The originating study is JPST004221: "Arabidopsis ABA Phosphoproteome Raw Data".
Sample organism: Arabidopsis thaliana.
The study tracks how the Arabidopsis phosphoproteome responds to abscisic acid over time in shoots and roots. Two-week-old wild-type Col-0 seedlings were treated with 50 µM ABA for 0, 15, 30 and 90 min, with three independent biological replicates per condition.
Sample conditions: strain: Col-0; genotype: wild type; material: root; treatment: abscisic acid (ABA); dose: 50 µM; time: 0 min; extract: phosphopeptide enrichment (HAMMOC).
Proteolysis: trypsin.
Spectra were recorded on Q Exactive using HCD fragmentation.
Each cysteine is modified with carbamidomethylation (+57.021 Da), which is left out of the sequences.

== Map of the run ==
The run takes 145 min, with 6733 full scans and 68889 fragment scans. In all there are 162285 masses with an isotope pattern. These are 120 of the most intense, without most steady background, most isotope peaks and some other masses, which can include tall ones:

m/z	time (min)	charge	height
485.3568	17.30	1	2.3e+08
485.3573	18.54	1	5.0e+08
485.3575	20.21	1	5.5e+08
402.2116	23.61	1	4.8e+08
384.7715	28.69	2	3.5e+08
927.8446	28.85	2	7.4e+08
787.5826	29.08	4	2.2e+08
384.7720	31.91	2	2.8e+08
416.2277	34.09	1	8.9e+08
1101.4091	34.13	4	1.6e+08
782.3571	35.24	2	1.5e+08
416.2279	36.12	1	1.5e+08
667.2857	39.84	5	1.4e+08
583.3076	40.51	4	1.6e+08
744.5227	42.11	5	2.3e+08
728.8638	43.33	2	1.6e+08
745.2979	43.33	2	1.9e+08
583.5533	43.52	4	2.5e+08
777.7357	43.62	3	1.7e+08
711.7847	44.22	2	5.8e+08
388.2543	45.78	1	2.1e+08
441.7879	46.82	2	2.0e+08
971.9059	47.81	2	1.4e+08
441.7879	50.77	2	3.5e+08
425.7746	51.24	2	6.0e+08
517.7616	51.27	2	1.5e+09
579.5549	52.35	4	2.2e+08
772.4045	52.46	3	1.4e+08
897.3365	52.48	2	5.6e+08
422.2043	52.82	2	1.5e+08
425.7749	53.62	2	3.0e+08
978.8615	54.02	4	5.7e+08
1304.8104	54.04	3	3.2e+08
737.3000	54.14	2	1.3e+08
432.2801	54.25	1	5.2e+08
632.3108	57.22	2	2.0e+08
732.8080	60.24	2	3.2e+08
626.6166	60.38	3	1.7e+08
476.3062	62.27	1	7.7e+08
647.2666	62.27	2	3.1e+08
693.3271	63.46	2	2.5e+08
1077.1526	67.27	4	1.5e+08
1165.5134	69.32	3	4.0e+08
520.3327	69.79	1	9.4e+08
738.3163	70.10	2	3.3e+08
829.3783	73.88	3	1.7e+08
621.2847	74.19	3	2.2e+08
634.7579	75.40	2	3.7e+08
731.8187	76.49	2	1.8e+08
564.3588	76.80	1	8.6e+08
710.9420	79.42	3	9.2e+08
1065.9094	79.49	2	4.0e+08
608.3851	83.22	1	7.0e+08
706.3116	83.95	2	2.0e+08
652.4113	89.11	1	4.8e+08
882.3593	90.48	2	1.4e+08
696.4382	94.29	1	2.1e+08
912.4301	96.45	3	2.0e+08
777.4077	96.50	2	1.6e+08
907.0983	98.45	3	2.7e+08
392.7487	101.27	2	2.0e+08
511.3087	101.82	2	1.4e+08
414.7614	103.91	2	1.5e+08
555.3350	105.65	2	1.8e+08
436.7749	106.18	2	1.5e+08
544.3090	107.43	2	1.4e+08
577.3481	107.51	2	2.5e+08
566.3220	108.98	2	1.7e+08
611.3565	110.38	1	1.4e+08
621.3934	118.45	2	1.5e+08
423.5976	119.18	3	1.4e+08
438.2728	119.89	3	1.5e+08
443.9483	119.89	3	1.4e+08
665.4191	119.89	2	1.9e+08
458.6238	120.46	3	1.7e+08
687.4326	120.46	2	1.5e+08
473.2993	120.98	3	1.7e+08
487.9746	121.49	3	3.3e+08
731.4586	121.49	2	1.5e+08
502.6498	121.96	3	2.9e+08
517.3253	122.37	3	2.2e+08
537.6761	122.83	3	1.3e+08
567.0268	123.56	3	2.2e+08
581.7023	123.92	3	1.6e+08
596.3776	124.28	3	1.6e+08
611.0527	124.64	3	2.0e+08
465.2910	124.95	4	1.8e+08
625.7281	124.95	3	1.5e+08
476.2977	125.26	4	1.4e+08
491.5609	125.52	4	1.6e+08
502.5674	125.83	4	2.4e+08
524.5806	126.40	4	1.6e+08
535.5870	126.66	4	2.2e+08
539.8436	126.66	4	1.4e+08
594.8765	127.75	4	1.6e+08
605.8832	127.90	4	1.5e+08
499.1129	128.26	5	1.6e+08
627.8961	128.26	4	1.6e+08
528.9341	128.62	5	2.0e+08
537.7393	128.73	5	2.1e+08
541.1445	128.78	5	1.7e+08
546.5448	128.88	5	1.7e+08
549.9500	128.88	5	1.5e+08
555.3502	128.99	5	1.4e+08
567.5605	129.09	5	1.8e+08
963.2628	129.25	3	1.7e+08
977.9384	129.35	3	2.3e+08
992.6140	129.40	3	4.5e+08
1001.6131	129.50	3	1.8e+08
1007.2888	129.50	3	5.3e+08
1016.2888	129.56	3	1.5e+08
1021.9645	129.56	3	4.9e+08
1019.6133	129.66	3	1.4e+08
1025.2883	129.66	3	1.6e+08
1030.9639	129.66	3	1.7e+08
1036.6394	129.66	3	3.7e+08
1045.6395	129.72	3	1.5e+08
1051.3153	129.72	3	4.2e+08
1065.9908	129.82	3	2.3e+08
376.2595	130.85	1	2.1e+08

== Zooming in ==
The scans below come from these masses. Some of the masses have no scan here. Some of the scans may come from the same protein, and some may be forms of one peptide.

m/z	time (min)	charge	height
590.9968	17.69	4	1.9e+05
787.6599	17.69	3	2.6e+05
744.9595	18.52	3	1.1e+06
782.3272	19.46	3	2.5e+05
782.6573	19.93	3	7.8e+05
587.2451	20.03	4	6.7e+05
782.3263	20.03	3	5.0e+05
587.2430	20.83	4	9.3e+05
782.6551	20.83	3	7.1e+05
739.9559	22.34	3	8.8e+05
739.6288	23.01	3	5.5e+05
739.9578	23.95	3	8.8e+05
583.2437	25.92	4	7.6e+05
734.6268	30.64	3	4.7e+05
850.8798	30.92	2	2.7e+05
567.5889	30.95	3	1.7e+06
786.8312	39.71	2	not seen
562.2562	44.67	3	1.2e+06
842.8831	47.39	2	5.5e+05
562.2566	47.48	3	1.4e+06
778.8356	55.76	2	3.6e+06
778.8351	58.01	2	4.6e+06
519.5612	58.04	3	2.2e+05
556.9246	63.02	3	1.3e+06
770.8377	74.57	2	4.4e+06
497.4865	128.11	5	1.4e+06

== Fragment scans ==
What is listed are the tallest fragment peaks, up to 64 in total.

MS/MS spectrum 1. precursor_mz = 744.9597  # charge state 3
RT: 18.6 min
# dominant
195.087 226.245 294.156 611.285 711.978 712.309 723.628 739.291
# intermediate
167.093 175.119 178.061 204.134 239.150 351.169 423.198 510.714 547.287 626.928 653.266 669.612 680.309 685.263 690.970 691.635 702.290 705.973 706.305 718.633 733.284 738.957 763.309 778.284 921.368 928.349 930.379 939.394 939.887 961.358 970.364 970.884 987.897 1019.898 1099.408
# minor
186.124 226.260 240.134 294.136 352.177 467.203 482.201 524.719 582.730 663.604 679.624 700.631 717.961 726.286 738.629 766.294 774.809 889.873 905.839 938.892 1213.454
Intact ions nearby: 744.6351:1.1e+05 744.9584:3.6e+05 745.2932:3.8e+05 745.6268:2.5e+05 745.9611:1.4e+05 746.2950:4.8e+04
Peaks accounted for: 204.134 is y2, 351.169 is y3, 611.285 is y5, 778.284 is y6, 482.201 is y8(2+), 510.714 is y9(2+), 653.266 is y12(2+), 774.809 is y14(2+), 905.839 is y16(2+), 970.364 is y17(2+), 1019.898 is y18(2+), 195.087 is b2, 294.156 is b3, 423.198 is b4, 685.263 is b6, 928.349 is b8, 1099.408 is b10, 1213.454 is b11, 186.124 is y2-18, 547.287 is y5-64, 680.309 is y6-98, 766.294 is y14-17(2+), 921.368 is y17-98(2+), 961.358 is y17-18(2+), 987.897 is y18-64(2+), 167.093 is a2, 723.628 is parent-64(3+), 738.957 is parent-18(3+), 739.291 is parent-17(3+)
Possible sequences:
* GHVEM(+15.99)DQDGNNGGKS(+79.97)PYM(+15.99)GK - almost certain
Source protein: Auxin efflux carrier component 2 (PIN2, Q9LU77)

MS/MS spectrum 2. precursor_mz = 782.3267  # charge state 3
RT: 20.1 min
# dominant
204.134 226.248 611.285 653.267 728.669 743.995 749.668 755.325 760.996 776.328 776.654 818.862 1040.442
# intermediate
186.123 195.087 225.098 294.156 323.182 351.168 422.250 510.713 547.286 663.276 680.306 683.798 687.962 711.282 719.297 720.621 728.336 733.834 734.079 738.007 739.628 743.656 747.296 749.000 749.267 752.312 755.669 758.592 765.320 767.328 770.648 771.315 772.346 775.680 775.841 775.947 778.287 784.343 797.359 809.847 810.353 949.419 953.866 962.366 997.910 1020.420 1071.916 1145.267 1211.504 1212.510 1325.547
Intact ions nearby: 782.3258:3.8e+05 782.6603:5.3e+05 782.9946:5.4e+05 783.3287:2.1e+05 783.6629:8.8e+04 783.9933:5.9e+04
Relative to scan 1, the neutral mass is about 112.10 Da heavier. Shared peaks include that scan's y2, y3, y5, y6, y9(2+) and y12(2+). Shifted by that mass: that scan's b6 to 797.359 (b7 here), b8 to 1040.442 (b9 here), b10 to 1211.504 (b11 here), b11 to 1325.547 (b12 here).
Peaks accounted for: 204.134 is y2, 351.168 is y3, 611.285 is y5, 778.287 is y6, 1020.420 is y9, 510.713 is y9(2+), 653.267 is y12(2+), 962.366 is y17(2+), 720.621 is y19(3+), 739.628 is y20(3+), 186.123 is b2, 323.182 is b3, 422.250 is b4, 797.359 is b7, 1040.442 is b9, 1211.504 is b11, 1325.547 is b12, 663.276 is b12(2+), 784.343 is b15(2+), 997.910 is b18(2+), 547.286 is y5-64, 680.306 is y6-98, 1071.916 is y19-17(2+), 775.841 is b15-17(2+), 818.862 is b16-98(2+), 749.668 is parent-98(3+), 760.996 is parent-64(3+), 776.328 is parent-18(3+), 776.654 is parent-17(3+), 195.087 is GH internal, 294.156 is GHV internal, 1212.510 is b11 iso1
Possible sequences:
* KGHVEMDQDGNNGGKS(+79.97)PYM(+15.99)GK - almost certain
Source protein: Auxin efflux carrier component 2 (PIN2, Q9LU77)

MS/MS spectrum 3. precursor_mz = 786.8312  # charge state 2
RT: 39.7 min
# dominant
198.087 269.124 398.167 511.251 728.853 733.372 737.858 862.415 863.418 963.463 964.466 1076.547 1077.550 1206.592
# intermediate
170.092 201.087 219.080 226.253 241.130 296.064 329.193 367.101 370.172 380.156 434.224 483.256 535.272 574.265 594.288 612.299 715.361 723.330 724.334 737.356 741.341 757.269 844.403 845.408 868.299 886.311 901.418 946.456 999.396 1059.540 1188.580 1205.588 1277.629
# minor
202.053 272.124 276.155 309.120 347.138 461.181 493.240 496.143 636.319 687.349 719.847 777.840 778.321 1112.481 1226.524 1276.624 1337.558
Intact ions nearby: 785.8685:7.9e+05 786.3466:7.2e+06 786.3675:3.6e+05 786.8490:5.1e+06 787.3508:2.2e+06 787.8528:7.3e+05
Peaks accounted for: 329.193 is y3, 757.269 is y6, 886.311 is y7, 999.396 is y8, 1112.481 is y9, 1226.524 is y10, 219.080 is b2, 347.138 is b3, 461.181 is b4, 574.265 is b5, 687.349 is b6, 868.299 is y7-18, 901.418 is y8-98, 1337.558 is y11-17, 778.321 is parent-17(2+)
Possible sequences:
* AM(+15.99)QNLIENM(+15.99)S(+79.97)PGR - highly likely
Source protein: Auxin efflux carrier component 2 (PIN2, Q9LU77)

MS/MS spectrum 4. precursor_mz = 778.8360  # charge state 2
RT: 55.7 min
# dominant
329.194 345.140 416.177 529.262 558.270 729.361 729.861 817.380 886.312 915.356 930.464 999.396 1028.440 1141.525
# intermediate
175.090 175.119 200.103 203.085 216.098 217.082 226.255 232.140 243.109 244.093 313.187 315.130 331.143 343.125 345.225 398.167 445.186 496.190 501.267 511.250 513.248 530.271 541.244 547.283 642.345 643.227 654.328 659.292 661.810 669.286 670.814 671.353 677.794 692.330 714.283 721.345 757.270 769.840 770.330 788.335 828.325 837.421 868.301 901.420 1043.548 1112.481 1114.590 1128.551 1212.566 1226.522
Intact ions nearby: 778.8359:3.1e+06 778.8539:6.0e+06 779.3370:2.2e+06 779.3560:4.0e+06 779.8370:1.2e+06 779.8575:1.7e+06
Against scan 3, this peptide measures about 15.99 Da lighter. Recurring here: scan 3's y3, y6, y7, y8, y9 and y10. Moved by the same mass: that scan's b2 to 203.085, b3 to 331.143, b4 to 445.186, b5 to 558.270, b6 to 671.353.
Peaks accounted for: 175.119 is y1, 232.140 is y2, 329.194 is y3, 496.190 is y4, 643.227 is y5, 757.270 is y6, 886.312 is y7, 999.396 is y8, 1112.481 is y9, 1226.522 is y10, 677.794 is y11(2+), 203.085 is b2, 331.143 is b3, 445.186 is b4, 558.270 is b5, 671.353 is b6, 659.292 is y6-98, 788.335 is y7-98, 868.301 is y7-18, 901.420 is y8-98, 1128.551 is y10-98, 669.286 is y11-17(2+), 541.244 is b5-17, 654.328 is b6-17, 175.090 is a2, 530.271 is a5
Possible sequences:
* AMQNLIENM(+15.99)S(+79.97)PGR - almost certain
Source protein: Auxin efflux carrier component 2 (PIN2, Q9LU77)

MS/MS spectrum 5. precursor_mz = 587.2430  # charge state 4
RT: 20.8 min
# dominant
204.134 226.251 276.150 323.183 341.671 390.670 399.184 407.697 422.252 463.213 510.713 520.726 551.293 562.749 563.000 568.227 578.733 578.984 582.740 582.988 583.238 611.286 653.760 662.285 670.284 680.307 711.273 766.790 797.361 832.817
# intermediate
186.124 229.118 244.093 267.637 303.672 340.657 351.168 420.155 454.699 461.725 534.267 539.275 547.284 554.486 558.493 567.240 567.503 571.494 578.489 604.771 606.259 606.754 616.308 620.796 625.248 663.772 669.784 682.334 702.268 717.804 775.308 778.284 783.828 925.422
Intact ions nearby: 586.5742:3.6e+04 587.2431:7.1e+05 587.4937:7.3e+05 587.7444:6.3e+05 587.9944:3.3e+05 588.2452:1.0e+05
Against scan 2, the neutral mass is about 0.98 Da heavier. Shared peaks include scan 2's b3, b4, b7, y2, y3, y5, y6 and y9(2+). Moved by the same mass, divided by the ion's charge: scan 2's b12(2+) to 663.772, y12(2+) to 653.760.
Peaks accounted for: 204.134 is y2, 351.168 is y3, 611.286 is y5, 778.284 is y6, 510.713 is y9(2+), 568.227 is y10(2+), 625.248 is y11(2+), 653.760 is y12(2+), 711.273 is y13(2+), 775.308 is y14(2+), 832.817 is y15(2+), 186.124 is b2, 323.183 is b3, 422.252 is b4, 551.293 is b5, 276.150 is b5(2+), 682.334 is b6, 341.671 is b6(2+), 797.361 is b7, 399.184 is b7(2+), 925.422 is b8, 463.213 is b8(2+), 520.726 is b9(2+), 606.259 is b11(2+), 663.772 is b12(2+), 547.284 is y5-64, 680.307 is y6-98, 340.657 is y6-98(2+), 461.725 is y9-98(2+), 604.771 is y12-98(2+), 662.285 is y13-98(2+), 702.268 is y13-18(2+), 766.790 is y14-17(2+), 783.828 is y15-98(2+), 534.267 is b5-17, 267.637 is b5-17(2+), 390.670 is b7-17(2+), 454.699 is b8-17(2+), 562.749 is parent-98(4+), 582.740 is parent-18(4+), 582.988 is parent-17(4+), 229.118 is VE internal, 244.093 is DQ internal, 563.000 is parent-98(4+) iso1, 583.238 is parent-17(4+) iso1
Possible sequences:
* KGHVEMDQDGNN(+0.98)GGKS(+79.97)PYM(+15.99)GK - highly likely
Source protein: Auxin efflux carrier component 2 (PIN2, Q9LU77)

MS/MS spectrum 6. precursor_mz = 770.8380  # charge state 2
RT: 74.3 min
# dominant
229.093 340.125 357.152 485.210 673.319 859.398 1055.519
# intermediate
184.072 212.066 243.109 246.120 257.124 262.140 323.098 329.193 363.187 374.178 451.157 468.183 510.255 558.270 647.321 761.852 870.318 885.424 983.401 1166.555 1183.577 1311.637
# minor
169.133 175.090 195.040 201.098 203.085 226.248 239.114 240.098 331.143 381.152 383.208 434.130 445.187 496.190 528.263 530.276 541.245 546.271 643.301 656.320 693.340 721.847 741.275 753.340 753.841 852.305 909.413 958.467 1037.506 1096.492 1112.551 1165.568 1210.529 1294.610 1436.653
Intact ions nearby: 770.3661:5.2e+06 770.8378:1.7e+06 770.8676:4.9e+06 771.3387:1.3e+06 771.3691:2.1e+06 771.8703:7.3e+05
Relative to scan 4, this peptide measures about 16.00 Da lighter. The peaks in common include that scan's b2, b3, b4, b5, y3 and y4. Shifted by that mass: that scan's y6 to 741.275, y7 to 870.318, y8 to 983.401, y9 to 1096.492, y10 to 1210.529.
Peaks accounted for: 329.193 is y3, 496.190 is y4, 741.275 is y6, 870.318 is y7, 983.401 is y8, 1096.492 is y9, 1210.529 is y10, 203.085 is b2, 331.143 is b3, 445.187 is b4, 558.270 is b5, 643.301 is y6-98, 852.305 is y7-18, 885.424 is y8-98, 1112.551 is y10-98, 541.245 is b5-17, 175.090 is a2, 530.276 is a5, 721.847 is parent-98(2+)
Possible sequences:
* AMQNLIENMS(+79.97)PGR - almost certain
Source protein: Auxin efflux carrier component 2 (PIN2, Q9LU77)
Likely also present: NNQQPVWYFTDK, 2+, precursor 770.37. Ions: 229.093 is b2, 262.140 is y2, 357.152 is b3, 363.187 is y3, 485.210 is b4, 510.255 is y4, 673.319 is y5, 859.398 is y6, 958.467 is y7, 1055.519 is y8, 1183.577 is y9, 1311.637 is y10

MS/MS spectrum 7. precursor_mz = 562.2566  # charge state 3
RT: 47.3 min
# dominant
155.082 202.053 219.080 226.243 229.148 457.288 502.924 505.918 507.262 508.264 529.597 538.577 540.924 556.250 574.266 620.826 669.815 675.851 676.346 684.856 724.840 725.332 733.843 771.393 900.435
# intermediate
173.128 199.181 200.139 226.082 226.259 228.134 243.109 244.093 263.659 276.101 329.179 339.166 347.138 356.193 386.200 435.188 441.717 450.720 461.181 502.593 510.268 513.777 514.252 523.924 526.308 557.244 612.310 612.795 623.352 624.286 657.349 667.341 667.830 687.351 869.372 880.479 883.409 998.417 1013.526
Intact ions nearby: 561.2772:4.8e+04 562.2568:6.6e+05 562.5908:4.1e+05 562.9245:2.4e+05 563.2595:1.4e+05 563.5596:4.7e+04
Against scan 3, the neutral mass is about 112.10 Da heavier. Shared peaks include that scan's b2, b3, b4, b5 and b6. Shifted by that mass: scan 3's y6 to 869.372 (y7 here), y7 to 998.417 (y8 here).
Peaks accounted for: 457.288 is y4, 229.148 is y4(2+), 624.286 is y5, 869.372 is y7, 435.188 is y7(2+), 998.417 is y8, 556.250 is y9(2+), 612.795 is y10(2+), 669.815 is y11(2+), 733.843 is y12(2+), 538.577 is y13(3+), 219.080 is b2, 347.138 is b3, 461.181 is b4, 574.266 is b5, 687.351 is b6, 526.308 is y5-98, 263.659 is y5-98(2+), 657.349 is y6-98, 329.179 is y6-98(2+), 771.393 is y7-98, 386.200 is y7-98(2+), 900.435 is y8-98, 450.720 is y8-98(2+), 1013.526 is y9-98, 507.262 is y9-98(2+), 620.826 is y11-98(2+), 684.856 is y12-98(2+), 724.840 is y12-18(2+), 725.332 is y12-17(2+), 155.082 is b2-64, 510.268 is b5-64, 557.244 is b5-17, 623.352 is b6-64, 529.597 is parent-98(3+), 540.924 is parent-64(3+), 200.139 is NL-28 internal, 226.082 is EN-18 internal, 228.134 is NL internal, 243.109 is QN internal, 244.093 is EN internal, 276.101 is M(+15.99)Q internal, 356.193 is QNL internal
Possible sequences:
* AM(+15.99)QNLIENMS(+79.97)PGRK - almost certain
Source protein: Auxin efflux carrier component 2 (PIN2, Q9LU77)

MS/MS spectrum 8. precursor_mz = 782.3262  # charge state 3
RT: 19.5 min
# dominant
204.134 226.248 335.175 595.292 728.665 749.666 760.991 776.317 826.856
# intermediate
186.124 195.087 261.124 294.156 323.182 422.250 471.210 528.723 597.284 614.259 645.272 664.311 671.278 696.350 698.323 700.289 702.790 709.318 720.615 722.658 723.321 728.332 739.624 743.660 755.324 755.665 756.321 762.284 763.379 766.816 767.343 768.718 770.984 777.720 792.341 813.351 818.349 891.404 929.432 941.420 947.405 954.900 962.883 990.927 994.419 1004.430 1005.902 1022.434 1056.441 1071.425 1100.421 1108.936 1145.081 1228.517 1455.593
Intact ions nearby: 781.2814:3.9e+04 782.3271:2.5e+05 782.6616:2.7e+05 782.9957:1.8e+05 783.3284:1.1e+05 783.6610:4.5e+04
Same precursor as scan 2. A modification may sit on another residue here, which would move the fragments between the two sites. Recurring here: scan 2's b2, b3, b4 and y2.
Peaks accounted for: 204.134 is y2, 335.175 is y3, 595.292 is y5, 762.284 is y6, 947.405 is y8, 1004.430 is y9, 645.272 is y12(2+), 702.790 is y13(2+), 766.816 is y14(2+), 1108.936 is y20(2+), 186.124 is b2, 323.182 is b3, 422.250 is b4, 698.323 is b6, 813.351 is b7, 941.420 is b8, 471.210 is b8(2+), 1056.441 is b9, 528.723 is b9(2+), 614.259 is b11(2+), 671.278 is b12(2+), 1455.593 is b14, 792.341 is b15(2+), 1005.902 is b18(2+), 1071.425 is b19(2+), 664.311 is y6-98, 1100.421 is y20-17(2+), 826.856 is b16-98(2+), 1022.434 is b19-98(2+), 749.666 is parent-98(3+), 760.991 is parent-64(3+), 776.317 is parent-18(3+), 195.087 is GH internal, 261.124 is PY internal, 294.156 is GHV internal
Possible sequences:
* KGHVEM(+15.99)DQDGNNGGKS(+79.97)PYMGK - almost certain
Source protein: Auxin efflux carrier component 2 (PIN2, Q9LU77)

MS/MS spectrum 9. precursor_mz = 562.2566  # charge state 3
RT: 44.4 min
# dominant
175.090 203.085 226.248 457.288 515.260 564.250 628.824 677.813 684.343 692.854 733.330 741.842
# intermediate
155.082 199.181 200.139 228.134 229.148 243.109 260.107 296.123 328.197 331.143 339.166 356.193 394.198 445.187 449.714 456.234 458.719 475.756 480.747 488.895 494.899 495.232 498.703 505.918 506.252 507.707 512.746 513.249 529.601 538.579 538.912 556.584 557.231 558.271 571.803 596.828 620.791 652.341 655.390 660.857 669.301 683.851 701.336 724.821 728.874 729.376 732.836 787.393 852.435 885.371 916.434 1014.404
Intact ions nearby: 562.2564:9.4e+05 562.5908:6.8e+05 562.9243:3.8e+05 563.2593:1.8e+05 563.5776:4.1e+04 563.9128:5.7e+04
Same precursor as scan 7, but 3 min earlier. A modification may sit on another residue here, which would move the fragments between the two sites. Shared peaks include scan 7's y4, y4(2+) and y13(3+).
Peaks accounted for: 457.288 is y4, 229.148 is y4(2+), 885.371 is y7, 1014.404 is y8, 507.707 is y8(2+), 564.250 is y9(2+), 620.791 is y10(2+), 677.813 is y11(2+), 741.842 is y12(2+), 494.899 is y12(3+), 538.579 is y13(3+), 203.085 is b2, 331.143 is b3, 445.187 is b4, 558.271 is b5, 787.393 is y7-98, 394.198 is y7-98(2+), 916.434 is y8-98, 458.719 is y8-98(2+), 498.703 is y8-18(2+), 515.260 is y9-98(2+), 571.803 is y10-98(2+), 628.824 is y11-98(2+), 669.301 is y11-17(2+), 692.854 is y12-98(2+), 732.836 is y12-18(2+), 733.330 is y12-17(2+), 175.090 is a2, 529.601 is parent-98(3+), 556.584 is parent-17(3+), 155.082 is PG internal, 200.139 is NL-28 internal, 228.134 is NL internal, 243.109 is QN internal, 260.107 is MQ internal, 356.193 is QNL internal, 495.232 is y12(3+) iso1, 538.912 is y13(3+) iso1
Possible sequences:
* AMQNLIENM(+15.99)S(+79.97)PGRK - almost certain
Source protein: Auxin efflux carrier component 2 (PIN2, Q9LU77)

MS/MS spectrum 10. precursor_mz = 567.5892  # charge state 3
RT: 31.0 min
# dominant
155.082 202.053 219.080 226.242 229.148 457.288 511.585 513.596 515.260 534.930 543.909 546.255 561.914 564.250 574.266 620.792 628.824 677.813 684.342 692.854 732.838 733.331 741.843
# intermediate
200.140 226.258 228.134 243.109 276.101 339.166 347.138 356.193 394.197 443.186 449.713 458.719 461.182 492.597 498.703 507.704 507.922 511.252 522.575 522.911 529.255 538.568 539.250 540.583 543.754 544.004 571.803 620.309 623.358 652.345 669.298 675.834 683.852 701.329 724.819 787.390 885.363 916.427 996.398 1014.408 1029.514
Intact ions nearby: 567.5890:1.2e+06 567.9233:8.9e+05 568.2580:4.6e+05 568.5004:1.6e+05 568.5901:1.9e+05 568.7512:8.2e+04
Relative to scan 7, the neutral mass is about 16.00 Da heavier. Recurring here: scan 7's b2, b3, b4, b5, y4 and y4(2+). Moved by the same mass, divided by the ion's charge: scan 7's y7 to 885.363, y7(2+) to 443.186, y8 to 1014.408, y9(2+) to 564.250, y10(2+) to 620.792.
Peaks accounted for: 457.288 is y4, 229.148 is y4(2+), 885.363 is y7, 443.186 is y7(2+), 1014.408 is y8, 507.704 is y8(2+), 564.250 is y9(2+), 620.792 is y10(2+), 677.813 is y11(2+), 741.843 is y12(2+), 543.909 is y13(3+), 219.080 is b2, 347.138 is b3, 461.182 is b4, 574.266 is b5, 787.390 is y7-98, 394.197 is y7-98(2+), 916.427 is y8-98, 996.398 is y8-18, 458.719 is y8-98(2+), 498.703 is y8-18(2+), 1029.514 is y9-98, 515.260 is y9-98(2+), 571.803 is y10-98(2+), 628.824 is y11-98(2+), 669.298 is y11-17(2+), 692.854 is y12-98(2+), 732.838 is y12-18(2+), 733.331 is y12-17(2+), 155.082 is b2-64, 534.930 is parent-98(3+), 546.255 is parent-64(3+), 561.914 is parent-17(3+), 200.140 is NL-28 internal, 228.134 is NL internal, 243.109 is QN internal, 276.101 is M(+15.99)Q internal, 356.193 is QNL internal
Possible sequences:
* AM(+15.99)QNLIENM(+15.99)S(+79.97)PGRK - almost certain
Source protein: Auxin efflux carrier component 2 (PIN2, Q9LU77)

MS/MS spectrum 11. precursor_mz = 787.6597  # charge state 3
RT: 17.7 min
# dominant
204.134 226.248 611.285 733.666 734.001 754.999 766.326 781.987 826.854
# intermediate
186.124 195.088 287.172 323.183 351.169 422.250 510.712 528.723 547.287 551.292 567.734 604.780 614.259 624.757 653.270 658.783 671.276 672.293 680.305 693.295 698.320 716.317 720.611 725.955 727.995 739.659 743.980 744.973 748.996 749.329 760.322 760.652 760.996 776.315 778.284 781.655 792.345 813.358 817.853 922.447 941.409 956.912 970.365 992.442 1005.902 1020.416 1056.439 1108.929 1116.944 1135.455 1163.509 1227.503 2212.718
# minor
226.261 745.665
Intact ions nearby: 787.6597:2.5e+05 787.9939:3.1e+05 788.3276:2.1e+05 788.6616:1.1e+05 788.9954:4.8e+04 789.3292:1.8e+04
Against scan 2, this peptide measures about 16.00 Da heavier. Recurring here: scan 2's b4, y2, y3, y5, y6, y9, y9(2+) and y12(2+). Shifted by that mass, divided by the ion's charge: scan 2's b7 to 813.358, b9 to 1056.439, b11 to 1227.503, b12(2+) to 671.276, b15(2+) to 792.345.
Peaks accounted for: 204.134 is y2, 351.169 is y3, 611.285 is y5, 778.284 is y6, 1020.416 is y9, 510.712 is y9(2+), 567.734 is y10(2+), 624.757 is y11(2+), 653.270 is y12(2+), 970.365 is y17(2+), 725.955 is y19(3+), 1116.944 is y20(2+), 186.124 is b2, 323.183 is b3, 422.250 is b4, 551.292 is b5, 698.320 is b6, 813.358 is b7, 941.409 is b8, 1056.439 is b9, 528.723 is b9(2+), 1227.503 is b11, 614.259 is b11(2+), 671.276 is b12(2+), 792.345 is b15(2+), 1005.902 is b18(2+), 287.172 is y3-64, 547.287 is y5-64, 680.305 is y6-98, 922.447 is y9-98, 992.442 is b9-64, 1163.509 is b11-64, 826.854 is b16-98(2+), 956.912 is b18-98(2+), 754.999 is parent-98(3+), 766.326 is parent-64(3+), 781.655 is parent-18(3+), 781.987 is parent-17(3+), 195.088 is GH internal
Possible sequences:
* KGHVEM(+15.99)DQDGNNGGKS(+79.97)PYM(+15.99)GK - almost certain
Source protein: Auxin efflux carrier component 2 (PIN2, Q9LU77)

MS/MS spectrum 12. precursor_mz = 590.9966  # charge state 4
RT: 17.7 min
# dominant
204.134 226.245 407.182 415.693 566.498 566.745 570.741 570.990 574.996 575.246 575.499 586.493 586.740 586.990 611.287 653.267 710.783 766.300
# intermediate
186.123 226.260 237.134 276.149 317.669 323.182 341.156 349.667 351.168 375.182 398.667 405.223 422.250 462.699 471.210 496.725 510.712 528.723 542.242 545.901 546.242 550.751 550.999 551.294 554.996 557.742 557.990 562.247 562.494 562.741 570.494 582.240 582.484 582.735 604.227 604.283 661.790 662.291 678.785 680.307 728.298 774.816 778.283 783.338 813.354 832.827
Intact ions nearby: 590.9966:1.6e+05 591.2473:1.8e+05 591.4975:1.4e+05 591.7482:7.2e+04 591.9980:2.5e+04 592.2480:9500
Same neutral mass as scan 11, at another charge and at about the same time. Shared peaks include scan 11's b7, b9(2+), y2, y3, y5, y6, y9(2+) and y12(2+).
Peaks accounted for: 204.134 is y2, 351.168 is y3, 611.287 is y5, 778.283 is y6, 510.712 is y9(2+), 653.267 is y12(2+), 710.783 is y13(2+), 774.816 is y14(2+), 604.227 is y16(3+), 186.123 is b2, 323.182 is b3, 422.250 is b4, 551.294 is b5, 276.149 is b5(2+), 349.667 is b6(2+), 813.354 is b7, 407.182 is b7(2+), 471.210 is b8(2+), 528.723 is b9(2+), 728.298 is b14(2+), 604.283 is y12-98(2+), 661.790 is y13-98(2+), 678.785 is y13-64(2+), 766.300 is y14-17(2+), 405.223 is b4-17, 341.156 is b6-17(2+), 398.667 is b7-17(2+), 462.699 is b8-17(2+), 783.338 is b15-18(2+), 566.498 is parent-98(4+), 574.996 is parent-64(4+), 586.493 is parent-18(4+), 586.740 is parent-17(4+), 237.134 is HV internal, 566.745 is parent-98(4+) iso1, 575.246 is parent-64(4+) iso1, 575.499 is parent-64(4+) iso2, 586.990 is parent-17(4+) iso1
Possible sequences:
* KGHVEM(+15.99)DQDGNNGGKS(+79.97)PYM(+15.99)GK - almost certain
Source protein: Auxin efflux carrier component 2 (PIN2, Q9LU77)

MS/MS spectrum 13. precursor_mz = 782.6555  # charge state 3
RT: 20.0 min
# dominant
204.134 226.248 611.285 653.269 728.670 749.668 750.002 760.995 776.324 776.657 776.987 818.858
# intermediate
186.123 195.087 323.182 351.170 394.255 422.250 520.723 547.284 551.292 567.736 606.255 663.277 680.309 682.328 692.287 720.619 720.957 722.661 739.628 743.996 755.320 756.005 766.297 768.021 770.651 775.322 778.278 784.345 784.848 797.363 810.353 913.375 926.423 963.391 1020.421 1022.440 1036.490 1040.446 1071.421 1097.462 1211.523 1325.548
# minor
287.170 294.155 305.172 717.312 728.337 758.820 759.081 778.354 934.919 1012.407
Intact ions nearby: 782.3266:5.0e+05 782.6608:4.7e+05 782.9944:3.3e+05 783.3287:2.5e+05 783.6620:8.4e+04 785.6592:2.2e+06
Peaks accounted for: 204.134 is y2, 351.170 is y3, 611.285 is y5, 778.278 is y6, 963.391 is y8, 1020.421 is y9, 567.736 is y10(2+), 653.269 is y12(2+), 720.619 is y19(3+), 739.628 is y20(3+), 186.123 is b2, 323.182 is b3, 422.250 is b4, 551.292 is b5, 682.328 is b6, 797.363 is b7, 1040.446 is b9, 520.723 is b9(2+), 1097.462 is b10, 1211.523 is b11, 606.255 is b11(2+), 1325.548 is b12, 663.277 is b12(2+), 784.345 is b15(2+), 1071.421 is b19(2+), 287.170 is y3-64, 547.284 is y5-64, 680.309 is y6-98, 1036.490 is y10-98, 766.297 is y14-17(2+), 913.375 is y17-98(2+), 305.172 is b3-18, 1022.440 is b9-18, 818.858 is b16-98(2+), 394.255 is a4, 749.668 is parent-98(3+), 760.995 is parent-64(3+), 776.324 is parent-18(3+), 776.657 is parent-17(3+), 195.087 is GH internal, 294.155 is GHV internal, 720.957 is y19(3+) iso1, 750.002 is parent-98(3+) iso1, 776.987 is parent-17(3+) iso1, 784.848 is b15(2+) iso1
Possible sequences:
* KGHVEMDQDGNNGGKS(+79.97)PYM(+15.99)GK picked at isotope +1 - highly likely
Source protein: Auxin efflux carrier component 2 (PIN2, Q9LU77)

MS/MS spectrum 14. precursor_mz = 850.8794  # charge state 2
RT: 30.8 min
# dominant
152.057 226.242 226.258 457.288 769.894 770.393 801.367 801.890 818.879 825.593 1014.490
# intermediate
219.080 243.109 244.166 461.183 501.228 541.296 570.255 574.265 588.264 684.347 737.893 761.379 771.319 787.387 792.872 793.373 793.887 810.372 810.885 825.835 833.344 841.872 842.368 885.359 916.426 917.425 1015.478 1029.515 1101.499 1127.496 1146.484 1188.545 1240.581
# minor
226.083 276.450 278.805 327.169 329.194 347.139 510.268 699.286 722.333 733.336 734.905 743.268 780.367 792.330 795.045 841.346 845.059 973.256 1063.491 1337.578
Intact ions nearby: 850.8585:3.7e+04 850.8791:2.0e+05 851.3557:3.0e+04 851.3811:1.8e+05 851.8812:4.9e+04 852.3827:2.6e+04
The same neutral mass as scan 10, at another charge and at about the same time. Recurring here: that scan's b2, b3, b4, b5, y4 and y7.
Peaks accounted for: 457.288 is y4, 771.319 is y6, 885.359 is y7, 1127.496 is y9, 1240.581 is y10, 219.080 is b2, 347.139 is b3, 461.183 is b4, 574.265 is b5, 787.387 is y7-98, 916.426 is y8-98, 1029.515 is y9-98, 1063.491 is y9-64, 1337.578 is y11-17, 733.336 is y12-17(2+), 510.268 is b5-64, 1146.484 is b10-98, 801.890 is parent-98(2+), 818.879 is parent-64(2+), 841.872 is parent-18(2+), 842.368 is parent-17(2+), 917.425 is y8-98 iso1
Possible sequences:
* AM(+15.99)QNLIENM(+15.99)S(+79.97)PGRK - almost certain
Source protein: Auxin efflux carrier component 2 (PIN2, Q9LU77)

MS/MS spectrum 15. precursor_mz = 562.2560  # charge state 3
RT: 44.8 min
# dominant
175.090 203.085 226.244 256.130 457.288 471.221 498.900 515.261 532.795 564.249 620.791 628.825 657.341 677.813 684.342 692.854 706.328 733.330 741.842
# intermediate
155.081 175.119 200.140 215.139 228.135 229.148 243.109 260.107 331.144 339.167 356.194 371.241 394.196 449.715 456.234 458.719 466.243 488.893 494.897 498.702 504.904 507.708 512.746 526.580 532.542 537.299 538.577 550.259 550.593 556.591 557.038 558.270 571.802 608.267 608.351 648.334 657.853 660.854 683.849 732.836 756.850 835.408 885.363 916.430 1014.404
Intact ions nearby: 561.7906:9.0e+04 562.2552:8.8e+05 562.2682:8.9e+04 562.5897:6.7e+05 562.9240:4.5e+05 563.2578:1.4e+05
Same precursor as scan 7, but 3 min earlier. A modification may sit on another residue here, which would move the fragments between the two sites. Recurring here: scan 7's y4, y4(2+) and y13(3+).
Peaks accounted for: 457.288 is y4, 229.148 is y4(2+), 885.363 is y7, 1014.404 is y8, 507.708 is y8(2+), 564.249 is y9(2+), 620.791 is y10(2+), 677.813 is y11(2+), 741.842 is y12(2+), 494.897 is y12(3+), 538.577 is y13(3+), 203.085 is b2, 331.144 is b3, 558.270 is b5, 394.196 is y7-98(2+), 916.430 is y8-98, 458.719 is y8-98(2+), 498.702 is y8-18(2+), 515.261 is y9-98(2+), 571.802 is y10-98(2+), 628.825 is y11-98(2+), 692.854 is y12-98(2+), 732.836 is y12-18(2+), 733.330 is y12-17(2+), 175.090 is a2, 155.081 is PG internal, 200.140 is NL-28 internal, 228.135 is NL internal, 243.109 is QN internal, 260.107 is MQ internal, 356.194 is QNL internal
Possible sequences:
* AMQNLIENM(+15.99)S(+79.97)PGRK - almost certain
Source protein: Auxin efflux carrier component 2 (PIN2, Q9LU77)

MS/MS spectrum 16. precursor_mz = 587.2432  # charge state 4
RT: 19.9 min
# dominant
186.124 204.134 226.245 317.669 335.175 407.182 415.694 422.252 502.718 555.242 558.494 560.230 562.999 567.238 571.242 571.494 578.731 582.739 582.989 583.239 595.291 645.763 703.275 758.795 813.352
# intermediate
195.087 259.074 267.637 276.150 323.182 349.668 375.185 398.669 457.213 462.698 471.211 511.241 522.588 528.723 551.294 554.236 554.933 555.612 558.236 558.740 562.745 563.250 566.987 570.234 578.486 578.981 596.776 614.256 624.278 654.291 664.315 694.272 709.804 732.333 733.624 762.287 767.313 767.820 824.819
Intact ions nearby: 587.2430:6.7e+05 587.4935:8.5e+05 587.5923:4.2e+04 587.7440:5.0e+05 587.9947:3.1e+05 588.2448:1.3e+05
Same precursor as scan 5. A modification may sit on another residue here, which would move the fragments between the two sites. Recurring here: that scan's b2, b3, b4, b5, b5(2+) and y2.
Peaks accounted for: 204.134 is y2, 335.175 is y3, 595.291 is y5, 762.287 is y6, 502.718 is y9(2+), 560.230 is y10(2+), 645.763 is y12(2+), 703.275 is y13(2+), 767.313 is y14(2+), 824.819 is y15(2+), 186.124 is b2, 323.182 is b3, 422.252 is b4, 551.294 is b5, 276.150 is b5(2+), 349.668 is b6(2+), 813.352 is b7, 407.182 is b7(2+), 471.211 is b8(2+), 528.723 is b9(2+), 614.256 is b11(2+), 664.315 is y6-98, 511.241 is y10-98(2+), 596.776 is y12-98(2+), 654.291 is y13-98(2+), 694.272 is y13-18(2+), 758.795 is y14-17(2+), 267.637 is b5-17(2+), 398.669 is b7-17(2+), 462.698 is b8-17(2+), 562.745 is parent-98(4+), 571.242 is parent-64(4+), 582.739 is parent-18(4+), 582.989 is parent-17(4+), 195.087 is GH internal, 562.999 is parent-98(4+) iso1, 563.250 is parent-98(4+) iso2, 571.494 is parent-64(4+) iso1, 583.239 is parent-17(4+) iso1, 767.820 is y14(2+) iso1
Possible sequences:
* KGHVEM(+15.99)DQDGNN(+0.98)GGKS(+79.97)PYMGK - highly likely
Source protein: Auxin efflux carrier component 2 (PIN2, Q9LU77)

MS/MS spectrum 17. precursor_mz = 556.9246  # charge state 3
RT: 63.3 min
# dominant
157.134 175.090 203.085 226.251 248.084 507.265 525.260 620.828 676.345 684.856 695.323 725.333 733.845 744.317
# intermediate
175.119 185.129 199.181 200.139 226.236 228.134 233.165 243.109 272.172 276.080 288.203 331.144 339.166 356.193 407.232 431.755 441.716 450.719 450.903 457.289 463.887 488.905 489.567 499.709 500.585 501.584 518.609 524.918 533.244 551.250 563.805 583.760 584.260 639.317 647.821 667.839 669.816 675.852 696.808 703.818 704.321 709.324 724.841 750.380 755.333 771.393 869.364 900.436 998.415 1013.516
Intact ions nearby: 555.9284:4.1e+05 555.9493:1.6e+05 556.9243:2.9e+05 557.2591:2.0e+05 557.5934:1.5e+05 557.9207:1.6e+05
Relative to scan 15, the neutral mass is about 15.99 Da lighter. Recurring here: that scan's b2, b3 and y4. Shifted by that mass, divided by the ion's charge: that scan's y7 to 869.364, y8 to 998.415, y8(2+) to 499.709, y11(2+) to 669.816, y12(2+) to 733.845.
Peaks accounted for: 457.289 is y4, 755.333 is y6, 869.364 is y7, 998.415 is y8, 499.709 is y8(2+), 669.816 is y11(2+), 733.845 is y12(2+), 489.567 is y12(3+), 533.244 is y13(3+), 203.085 is b2, 331.144 is b3, 771.393 is y7-98, 900.436 is y8-98, 450.719 is y8-98(2+), 1013.516 is y9-98, 507.265 is y9-98(2+), 563.805 is y10-98(2+), 620.828 is y11-98(2+), 684.856 is y12-98(2+), 724.841 is y12-18(2+), 725.333 is y12-17(2+), 750.380 is y13-98(2+), 175.090 is a2, 551.250 is parent-17(3+), 356.193 is QNL internal
Possible sequences:
* AMQNLIENMS(+79.97)PGRK - almost certain
Source protein: Auxin efflux carrier component 2 (PIN2, Q9LU77)

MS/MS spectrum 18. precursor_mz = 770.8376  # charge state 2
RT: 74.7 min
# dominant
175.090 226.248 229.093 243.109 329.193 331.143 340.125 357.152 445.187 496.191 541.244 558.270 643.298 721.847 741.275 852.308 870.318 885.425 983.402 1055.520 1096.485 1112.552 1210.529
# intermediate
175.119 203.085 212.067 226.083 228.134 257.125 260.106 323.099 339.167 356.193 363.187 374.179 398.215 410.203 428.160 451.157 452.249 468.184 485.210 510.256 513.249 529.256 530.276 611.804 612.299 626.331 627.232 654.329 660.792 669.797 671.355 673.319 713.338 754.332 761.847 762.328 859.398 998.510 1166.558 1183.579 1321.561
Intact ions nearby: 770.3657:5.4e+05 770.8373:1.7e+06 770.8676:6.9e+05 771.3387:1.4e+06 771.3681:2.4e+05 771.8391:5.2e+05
The same precursor as scan 6 and at about the same time. The peaks in common include that scan's b5, y3, y4, y6, y7, y8, y9 and y10.
Peaks accounted for: 175.119 is y1, 329.193 is y3, 496.191 is y4, 627.232 is y5, 741.275 is y6, 870.318 is y7, 983.402 is y8, 1096.485 is y9, 1210.529 is y10, 669.797 is y11(2+), 203.085 is b2, 331.143 is b3, 445.187 is b4, 558.270 is b5, 671.355 is b6, 398.215 is y4-98, 529.256 is y5-98, 643.298 is y6-98, 852.308 is y7-18, 885.425 is y8-98, 998.510 is y9-98, 1112.552 is y10-98, 1321.561 is y11-17, 660.792 is y11-18(2+), 428.160 is b4-17, 541.244 is b5-17, 654.329 is b6-17, 175.090 is a2, 530.276 is a5, 721.847 is parent-98(2+), 762.328 is parent-17(2+), 228.134 is NL internal, 243.109 is QN internal, 260.106 is MQ internal, 356.193 is QNL internal
Possible sequences:
* AMQNLIENMS(+79.97)PGR - almost certain
Source protein: Auxin efflux carrier component 2 (PIN2, Q9LU77)
Likely also present: NNQQPVWYFTDK, 2+, precursor 770.37. Ions: 229.093 is b2, 357.152 is b3, 363.187 is y3, 485.210 is b4, 510.256 is y4, 673.319 is y5, 859.398 is y6, 1055.520 is y8, 1183.579 is y9

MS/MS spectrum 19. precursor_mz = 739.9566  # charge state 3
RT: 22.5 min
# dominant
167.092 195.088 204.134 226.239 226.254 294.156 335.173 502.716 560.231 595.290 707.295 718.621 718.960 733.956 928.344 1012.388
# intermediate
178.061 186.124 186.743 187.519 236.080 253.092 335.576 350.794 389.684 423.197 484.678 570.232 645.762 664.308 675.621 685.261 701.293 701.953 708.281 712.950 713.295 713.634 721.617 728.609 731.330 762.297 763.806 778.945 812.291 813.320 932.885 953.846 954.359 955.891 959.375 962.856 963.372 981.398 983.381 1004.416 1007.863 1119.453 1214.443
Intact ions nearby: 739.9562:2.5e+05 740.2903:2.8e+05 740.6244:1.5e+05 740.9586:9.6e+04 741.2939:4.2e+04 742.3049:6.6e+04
Against scan 1, this peptide measures about 15.01 Da lighter. The peaks in common include that scan's b2, b3, b4, b6, b8 and y2. Moved by the same mass, divided by the ion's charge: that scan's y12(2+) to 645.762, y17(2+) to 962.856, y18(2+) to 1012.388.
Peaks accounted for: 204.134 is y2, 335.173 is y3, 595.290 is y5, 762.297 is y6, 1004.416 is y9, 502.716 is y9(2+), 1119.453 is y10, 560.231 is y10(2+), 645.762 is y12(2+), 962.856 is y17(2+), 1012.388 is y18(2+), 195.088 is b2, 294.156 is b3, 423.197 is b4, 570.232 is b5, 685.261 is b6, 813.320 is b7, 928.344 is b8, 1214.443 is b11, 812.291 is b15(2+), 1007.863 is b18(2+), 186.124 is y2-18, 664.308 is y6-98, 953.846 is y17-18(2+), 484.678 is b9-17(2+), 167.092 is a2, 707.295 is parent-98(3+), 718.621 is parent-64(3+), 733.956 is parent-18(3+), 718.960 is parent-64(3+) iso1
Possible sequences:
* GHVEM(+15.99)DQDGNN(+0.98)GGKS(+79.97)PYMGK - highly likely
Source protein: Auxin efflux carrier component 2 (PIN2, Q9LU77)

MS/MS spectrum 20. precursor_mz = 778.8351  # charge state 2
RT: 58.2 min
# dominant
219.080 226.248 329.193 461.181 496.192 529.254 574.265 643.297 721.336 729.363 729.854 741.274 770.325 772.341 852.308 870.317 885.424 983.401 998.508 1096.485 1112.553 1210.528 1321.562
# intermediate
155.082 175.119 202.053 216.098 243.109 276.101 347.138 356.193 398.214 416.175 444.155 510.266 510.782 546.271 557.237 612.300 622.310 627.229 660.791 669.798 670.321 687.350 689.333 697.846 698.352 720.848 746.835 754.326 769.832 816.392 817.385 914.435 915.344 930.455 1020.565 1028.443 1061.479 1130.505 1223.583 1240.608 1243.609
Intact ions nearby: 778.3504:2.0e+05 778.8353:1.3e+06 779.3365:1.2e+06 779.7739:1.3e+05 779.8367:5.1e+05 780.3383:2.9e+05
Same precursor as scan 4, but 2 min later. A modification may sit on another residue here, which would move the fragments between the two sites. Shared peaks include that scan's y1, y3 and y4.
Peaks accounted for: 175.119 is y1, 329.193 is y3, 496.192 is y4, 627.229 is y5, 741.274 is y6, 870.317 is y7, 983.401 is y8, 1096.485 is y9, 1210.528 is y10, 669.798 is y11(2+), 219.080 is b2, 347.138 is b3, 461.181 is b4, 574.265 is b5, 687.350 is b6, 816.392 is b7, 1061.479 is b9, 398.214 is y4-98, 529.254 is y5-98, 643.297 is y6-98, 772.341 is y7-98, 852.308 is y7-18, 885.424 is y8-98, 998.508 is y9-98, 1112.553 is y10-98, 1240.608 is y11-98, 1321.562 is y11-17, 660.791 is y11-18(2+), 155.082 is b2-64, 444.155 is b4-17, 510.266 is b5-64, 557.237 is b5-17, 670.321 is b6-17, 1130.505 is b10-98, 546.271 is a5, 746.835 is parent-64(2+), 769.832 is parent-18(2+), 770.325 is parent-17(2+), 243.109 is QN internal, 276.101 is M(+15.99)Q internal, 356.193 is QNL internal
Possible sequences:
* AM(+15.99)QNLIENMS(+79.97)PGR - almost certain
Source protein: Auxin efflux carrier component 2 (PIN2, Q9LU77)

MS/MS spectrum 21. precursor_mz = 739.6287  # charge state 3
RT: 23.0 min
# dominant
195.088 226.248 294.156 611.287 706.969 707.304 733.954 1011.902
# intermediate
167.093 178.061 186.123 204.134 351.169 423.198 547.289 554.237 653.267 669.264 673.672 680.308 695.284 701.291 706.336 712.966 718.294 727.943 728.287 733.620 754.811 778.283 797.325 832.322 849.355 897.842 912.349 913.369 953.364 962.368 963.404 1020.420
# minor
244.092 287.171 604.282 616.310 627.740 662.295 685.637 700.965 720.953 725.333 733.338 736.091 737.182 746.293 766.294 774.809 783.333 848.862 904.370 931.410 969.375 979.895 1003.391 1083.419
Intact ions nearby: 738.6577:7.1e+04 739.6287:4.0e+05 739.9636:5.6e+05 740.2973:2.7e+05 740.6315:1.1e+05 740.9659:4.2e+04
Compared with scan 1, this peptide measures about 15.99 Da lighter. Shared peaks include that scan's b3, b4, y2, y3, y5, y6, y12(2+) and y14(2+). Moved by the same mass, divided by the ion's charge: scan 1's b6 to 669.264, b8 to 912.349, b10 to 1083.419, y16(2+) to 897.842, y17(2+) to 962.368.
Peaks accounted for: 204.134 is y2, 351.169 is y3, 611.287 is y5, 778.283 is y6, 963.404 is y8, 1020.420 is y9, 653.267 is y12(2+), 774.809 is y14(2+), 832.322 is y15(2+), 897.842 is y16(2+), 962.368 is y17(2+), 1011.902 is y18(2+), 195.088 is b2, 294.156 is b3, 423.198 is b4, 554.237 is b5, 669.264 is b6, 797.325 is b7, 912.349 is b8, 969.375 is b9, 1083.419 is b10, 627.740 is b12(2+), 186.123 is y2-18, 287.171 is y3-64, 547.289 is y5-64, 680.308 is y6-98, 1003.391 is y9-17, 604.282 is y12-98(2+), 766.294 is y14-17(2+), 783.333 is y15-98(2+), 848.862 is y16-98(2+), 913.369 is y17-98(2+), 953.364 is y17-18(2+), 979.895 is y18-64(2+), 754.811 is b15-98(2+), 167.093 is a2, 706.969 is parent-98(3+), 718.294 is parent-64(3+), 733.620 is parent-18(3+), 733.954 is parent-17(3+), 244.092 is DQ internal, 707.304 is parent-98(3+) iso1
Possible sequences:
* GHVEMDQDGNNGGKS(+79.97)PYM(+15.99)GK - almost certain
Source protein: Auxin efflux carrier component 2 (PIN2, Q9LU77)

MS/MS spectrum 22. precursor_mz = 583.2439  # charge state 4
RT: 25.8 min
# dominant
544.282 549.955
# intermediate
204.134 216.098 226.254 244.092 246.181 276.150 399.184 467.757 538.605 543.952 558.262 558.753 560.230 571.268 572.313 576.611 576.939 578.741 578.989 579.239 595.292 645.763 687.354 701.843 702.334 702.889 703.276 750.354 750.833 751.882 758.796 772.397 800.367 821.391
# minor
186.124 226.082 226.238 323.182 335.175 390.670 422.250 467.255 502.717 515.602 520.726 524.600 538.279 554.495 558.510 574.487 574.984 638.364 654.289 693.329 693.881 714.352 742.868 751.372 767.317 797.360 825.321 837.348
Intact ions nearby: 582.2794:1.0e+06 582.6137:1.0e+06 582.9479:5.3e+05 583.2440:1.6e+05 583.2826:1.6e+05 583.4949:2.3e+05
Relative to scan 5, this peptide measures about 16.00 Da lighter. The peaks in common include that scan's b2, b3, b4, b5(2+), b7, b7(2+), b9(2+) and y2. Moved by the same mass, divided by the ion's charge: scan 5's y3 to 335.175, y5 to 595.292, y9(2+) to 502.717, y10(2+) to 560.230, y12(2+) to 645.763.
Peaks accounted for: 204.134 is y2, 335.175 is y3, 595.292 is y5, 502.717 is y9(2+), 560.230 is y10(2+), 645.763 is y12(2+), 703.276 is y13(2+), 186.124 is b2, 323.182 is b3, 422.250 is b4, 276.150 is b5(2+), 797.360 is b7, 399.184 is b7(2+), 520.726 is b9(2+), 654.289 is y13-98(2+), 758.796 is y14-17(2+), 390.670 is b7-17(2+), 558.753 is parent-98(4+), 578.741 is parent-18(4+), 578.989 is parent-17(4+), 579.239 is parent-17(4+) iso1
Possible sequences:
* KGHVEMDQDGNN(+0.98)GGKS(+79.97)PYMGK - highly likely
Source protein: Auxin efflux carrier component 2 (PIN2, Q9LU77)

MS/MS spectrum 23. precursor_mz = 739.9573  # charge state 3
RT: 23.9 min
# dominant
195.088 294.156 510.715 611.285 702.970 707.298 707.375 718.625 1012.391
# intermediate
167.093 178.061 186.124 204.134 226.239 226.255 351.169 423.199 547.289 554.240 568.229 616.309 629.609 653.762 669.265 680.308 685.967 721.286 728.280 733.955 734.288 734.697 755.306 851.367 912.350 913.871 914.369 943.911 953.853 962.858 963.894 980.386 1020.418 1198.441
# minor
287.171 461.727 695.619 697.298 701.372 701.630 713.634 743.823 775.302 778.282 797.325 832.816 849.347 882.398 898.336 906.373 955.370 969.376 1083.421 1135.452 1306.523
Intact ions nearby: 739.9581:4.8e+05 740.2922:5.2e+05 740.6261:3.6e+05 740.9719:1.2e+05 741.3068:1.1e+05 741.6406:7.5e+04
The same precursor as scan 19. A modification may sit on another residue here, which would move the fragments between the two sites. Recurring here: that scan's b2, b3, b4, y2, y17(2+) and y18(2+).
Peaks accounted for: 204.134 is y2, 351.169 is y3, 611.285 is y5, 778.282 is y6, 906.373 is y7, 1020.418 is y9, 510.715 is y9(2+), 1135.452 is y10, 568.229 is y10(2+), 1306.523 is y12, 653.762 is y12(2+), 775.302 is y14(2+), 832.816 is y15(2+), 898.336 is y16(2+), 962.858 is y17(2+), 1012.391 is y18(2+), 195.088 is b2, 294.156 is b3, 423.199 is b4, 554.240 is b5, 669.265 is b6, 797.325 is b7, 912.350 is b8, 969.376 is b9, 1083.421 is b10, 1198.441 is b11, 186.124 is y2-18, 287.171 is y3-64, 547.289 is y5-64, 680.308 is y6-98, 461.727 is y9-98(2+), 849.347 is y16-98(2+), 913.871 is y17-98(2+), 953.853 is y17-18(2+), 980.386 is y18-64(2+), 755.306 is b15-98(2+), 167.093 is a2, 707.298 is parent-98(3+), 718.625 is parent-64(3+), 733.955 is parent-18(3+), 734.288 is parent-17(3+), 914.369 is y17-98(2+) iso1
Possible sequences:
* GHVEMDQDGNN(+0.98)GGKS(+79.97)PYM(+15.99)GK - highly likely
Source protein: Auxin efflux carrier component 2 (PIN2, Q9LU77)

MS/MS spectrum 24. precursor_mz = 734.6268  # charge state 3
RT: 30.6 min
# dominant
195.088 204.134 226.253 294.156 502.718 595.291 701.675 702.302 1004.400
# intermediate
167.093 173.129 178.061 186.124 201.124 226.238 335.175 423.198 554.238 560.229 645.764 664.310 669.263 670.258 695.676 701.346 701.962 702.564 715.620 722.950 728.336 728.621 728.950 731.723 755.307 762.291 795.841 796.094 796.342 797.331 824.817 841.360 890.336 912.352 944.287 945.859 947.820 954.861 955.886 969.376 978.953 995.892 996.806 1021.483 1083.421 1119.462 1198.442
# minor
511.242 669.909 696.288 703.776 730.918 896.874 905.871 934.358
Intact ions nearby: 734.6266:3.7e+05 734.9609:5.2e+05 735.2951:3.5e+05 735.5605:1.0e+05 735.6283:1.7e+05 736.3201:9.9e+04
Relative to scan 19, this peptide measures about 15.99 Da lighter. Shared peaks include scan 19's y2, y3, y5, y6, y9(2+), y10, y10(2+) and y12(2+). Moved by the same mass: scan 19's b5 to 554.238, b6 to 669.263, b7 to 797.331, b8 to 912.352, b11 to 1198.442.
Peaks accounted for: 204.134 is y2, 335.175 is y3, 595.291 is y5, 762.291 is y6, 502.718 is y9(2+), 1119.462 is y10, 560.229 is y10(2+), 645.764 is y12(2+), 824.817 is y15(2+), 890.336 is y16(2+), 954.861 is y17(2+), 1004.400 is y18(2+), 715.620 is y19(3+), 195.088 is b2, 294.156 is b3, 423.198 is b4, 554.238 is b5, 669.263 is b6, 797.331 is b7, 912.352 is b8, 969.376 is b9, 1083.421 is b10, 1198.442 is b11, 934.358 is b17(2+), 186.124 is y2-18, 664.310 is y6-98, 1021.483 is y10-98, 511.242 is y10-98(2+), 841.360 is y16-98(2+), 905.871 is y17-98(2+), 945.859 is y17-18(2+), 995.892 is y18-17(2+), 755.307 is b15-98(2+), 167.093 is a2, 701.962 is parent-98(3+), 728.621 is parent-18(3+), 728.950 is parent-17(3+), 702.302 is parent-98(3+) iso1
Possible sequences:
* GHVEMDQDGNN(+0.98)GGKS(+79.97)PYMGK - highly likely
Source protein: Auxin efflux carrier component 2 (PIN2, Q9LU77)

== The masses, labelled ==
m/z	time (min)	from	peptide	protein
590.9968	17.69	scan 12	KGHVEM(+15.99)DQDGNNGGKS(+79.97)PYM(+15.99)GK	PIN2
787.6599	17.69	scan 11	KGHVEM(+15.99)DQDGNNGGKS(+79.97)PYM(+15.99)GK	PIN2
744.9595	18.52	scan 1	GHVEM(+15.99)DQDGNNGGKS(+79.97)PYM(+15.99)GK	PIN2
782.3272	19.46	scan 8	KGHVEM(+15.99)DQDGNNGGKS(+79.97)PYMGK	PIN2
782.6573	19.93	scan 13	KGHVEMDQDGNNGGKS(+79.97)PYM(+15.99)GK picked at isotope +1	PIN2
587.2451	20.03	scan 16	KGHVEM(+15.99)DQDGNN(+0.98)GGKS(+79.97)PYMGK	PIN2
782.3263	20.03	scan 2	KGHVEMDQDGNNGGKS(+79.97)PYM(+15.99)GK	PIN2
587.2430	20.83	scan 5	KGHVEMDQDGNN(+0.98)GGKS(+79.97)PYM(+15.99)GK	PIN2
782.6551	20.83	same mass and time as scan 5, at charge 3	KGHVEMDQDGNN(+0.98)GGKS(+79.97)PYM(+15.99)GK	PIN2
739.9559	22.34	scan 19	GHVEM(+15.99)DQDGNN(+0.98)GGKS(+79.97)PYMGK	PIN2
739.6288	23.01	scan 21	GHVEMDQDGNNGGKS(+79.97)PYM(+15.99)GK	PIN2
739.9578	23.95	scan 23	GHVEMDQDGNN(+0.98)GGKS(+79.97)PYM(+15.99)GK	PIN2
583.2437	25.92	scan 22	KGHVEMDQDGNN(+0.98)GGKS(+79.97)PYMGK	PIN2
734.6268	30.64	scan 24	GHVEMDQDGNN(+0.98)GGKS(+79.97)PYMGK	PIN2
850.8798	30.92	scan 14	AM(+15.99)QNLIENM(+15.99)S(+79.97)PGRK	PIN2
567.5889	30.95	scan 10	AM(+15.99)QNLIENM(+15.99)S(+79.97)PGRK	PIN2
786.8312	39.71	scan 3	AM(+15.99)QNLIENM(+15.99)S(+79.97)PGR	PIN2
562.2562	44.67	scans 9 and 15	AMQNLIENM(+15.99)S(+79.97)PGRK	PIN2
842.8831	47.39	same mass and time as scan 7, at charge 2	AM(+15.99)QNLIENMS(+79.97)PGRK	PIN2
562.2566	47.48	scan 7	AM(+15.99)QNLIENMS(+79.97)PGRK	PIN2
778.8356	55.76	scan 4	AMQNLIENM(+15.99)S(+79.97)PGR	PIN2
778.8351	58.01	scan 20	AM(+15.99)QNLIENMS(+79.97)PGR	PIN2
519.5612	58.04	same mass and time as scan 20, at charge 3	AM(+15.99)QNLIENMS(+79.97)PGR	PIN2
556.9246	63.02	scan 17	AMQNLIENMS(+79.97)PGRK	PIN2
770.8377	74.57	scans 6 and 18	AMQNLIENMS(+79.97)PGR	PIN2
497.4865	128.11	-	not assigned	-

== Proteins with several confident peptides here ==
- Scans 1, 2, 3, 4, 5, 6, 7, 8, 9, 10, 11, 12, 13, 14, 15, 16, 17, 18, 19, 20, 21, 22, 23 and 24: 4 peptides of Auxin efflux carrier component 2 (PIN2, Q9LU77). These scans cover residues 430-463 of its 647 residues.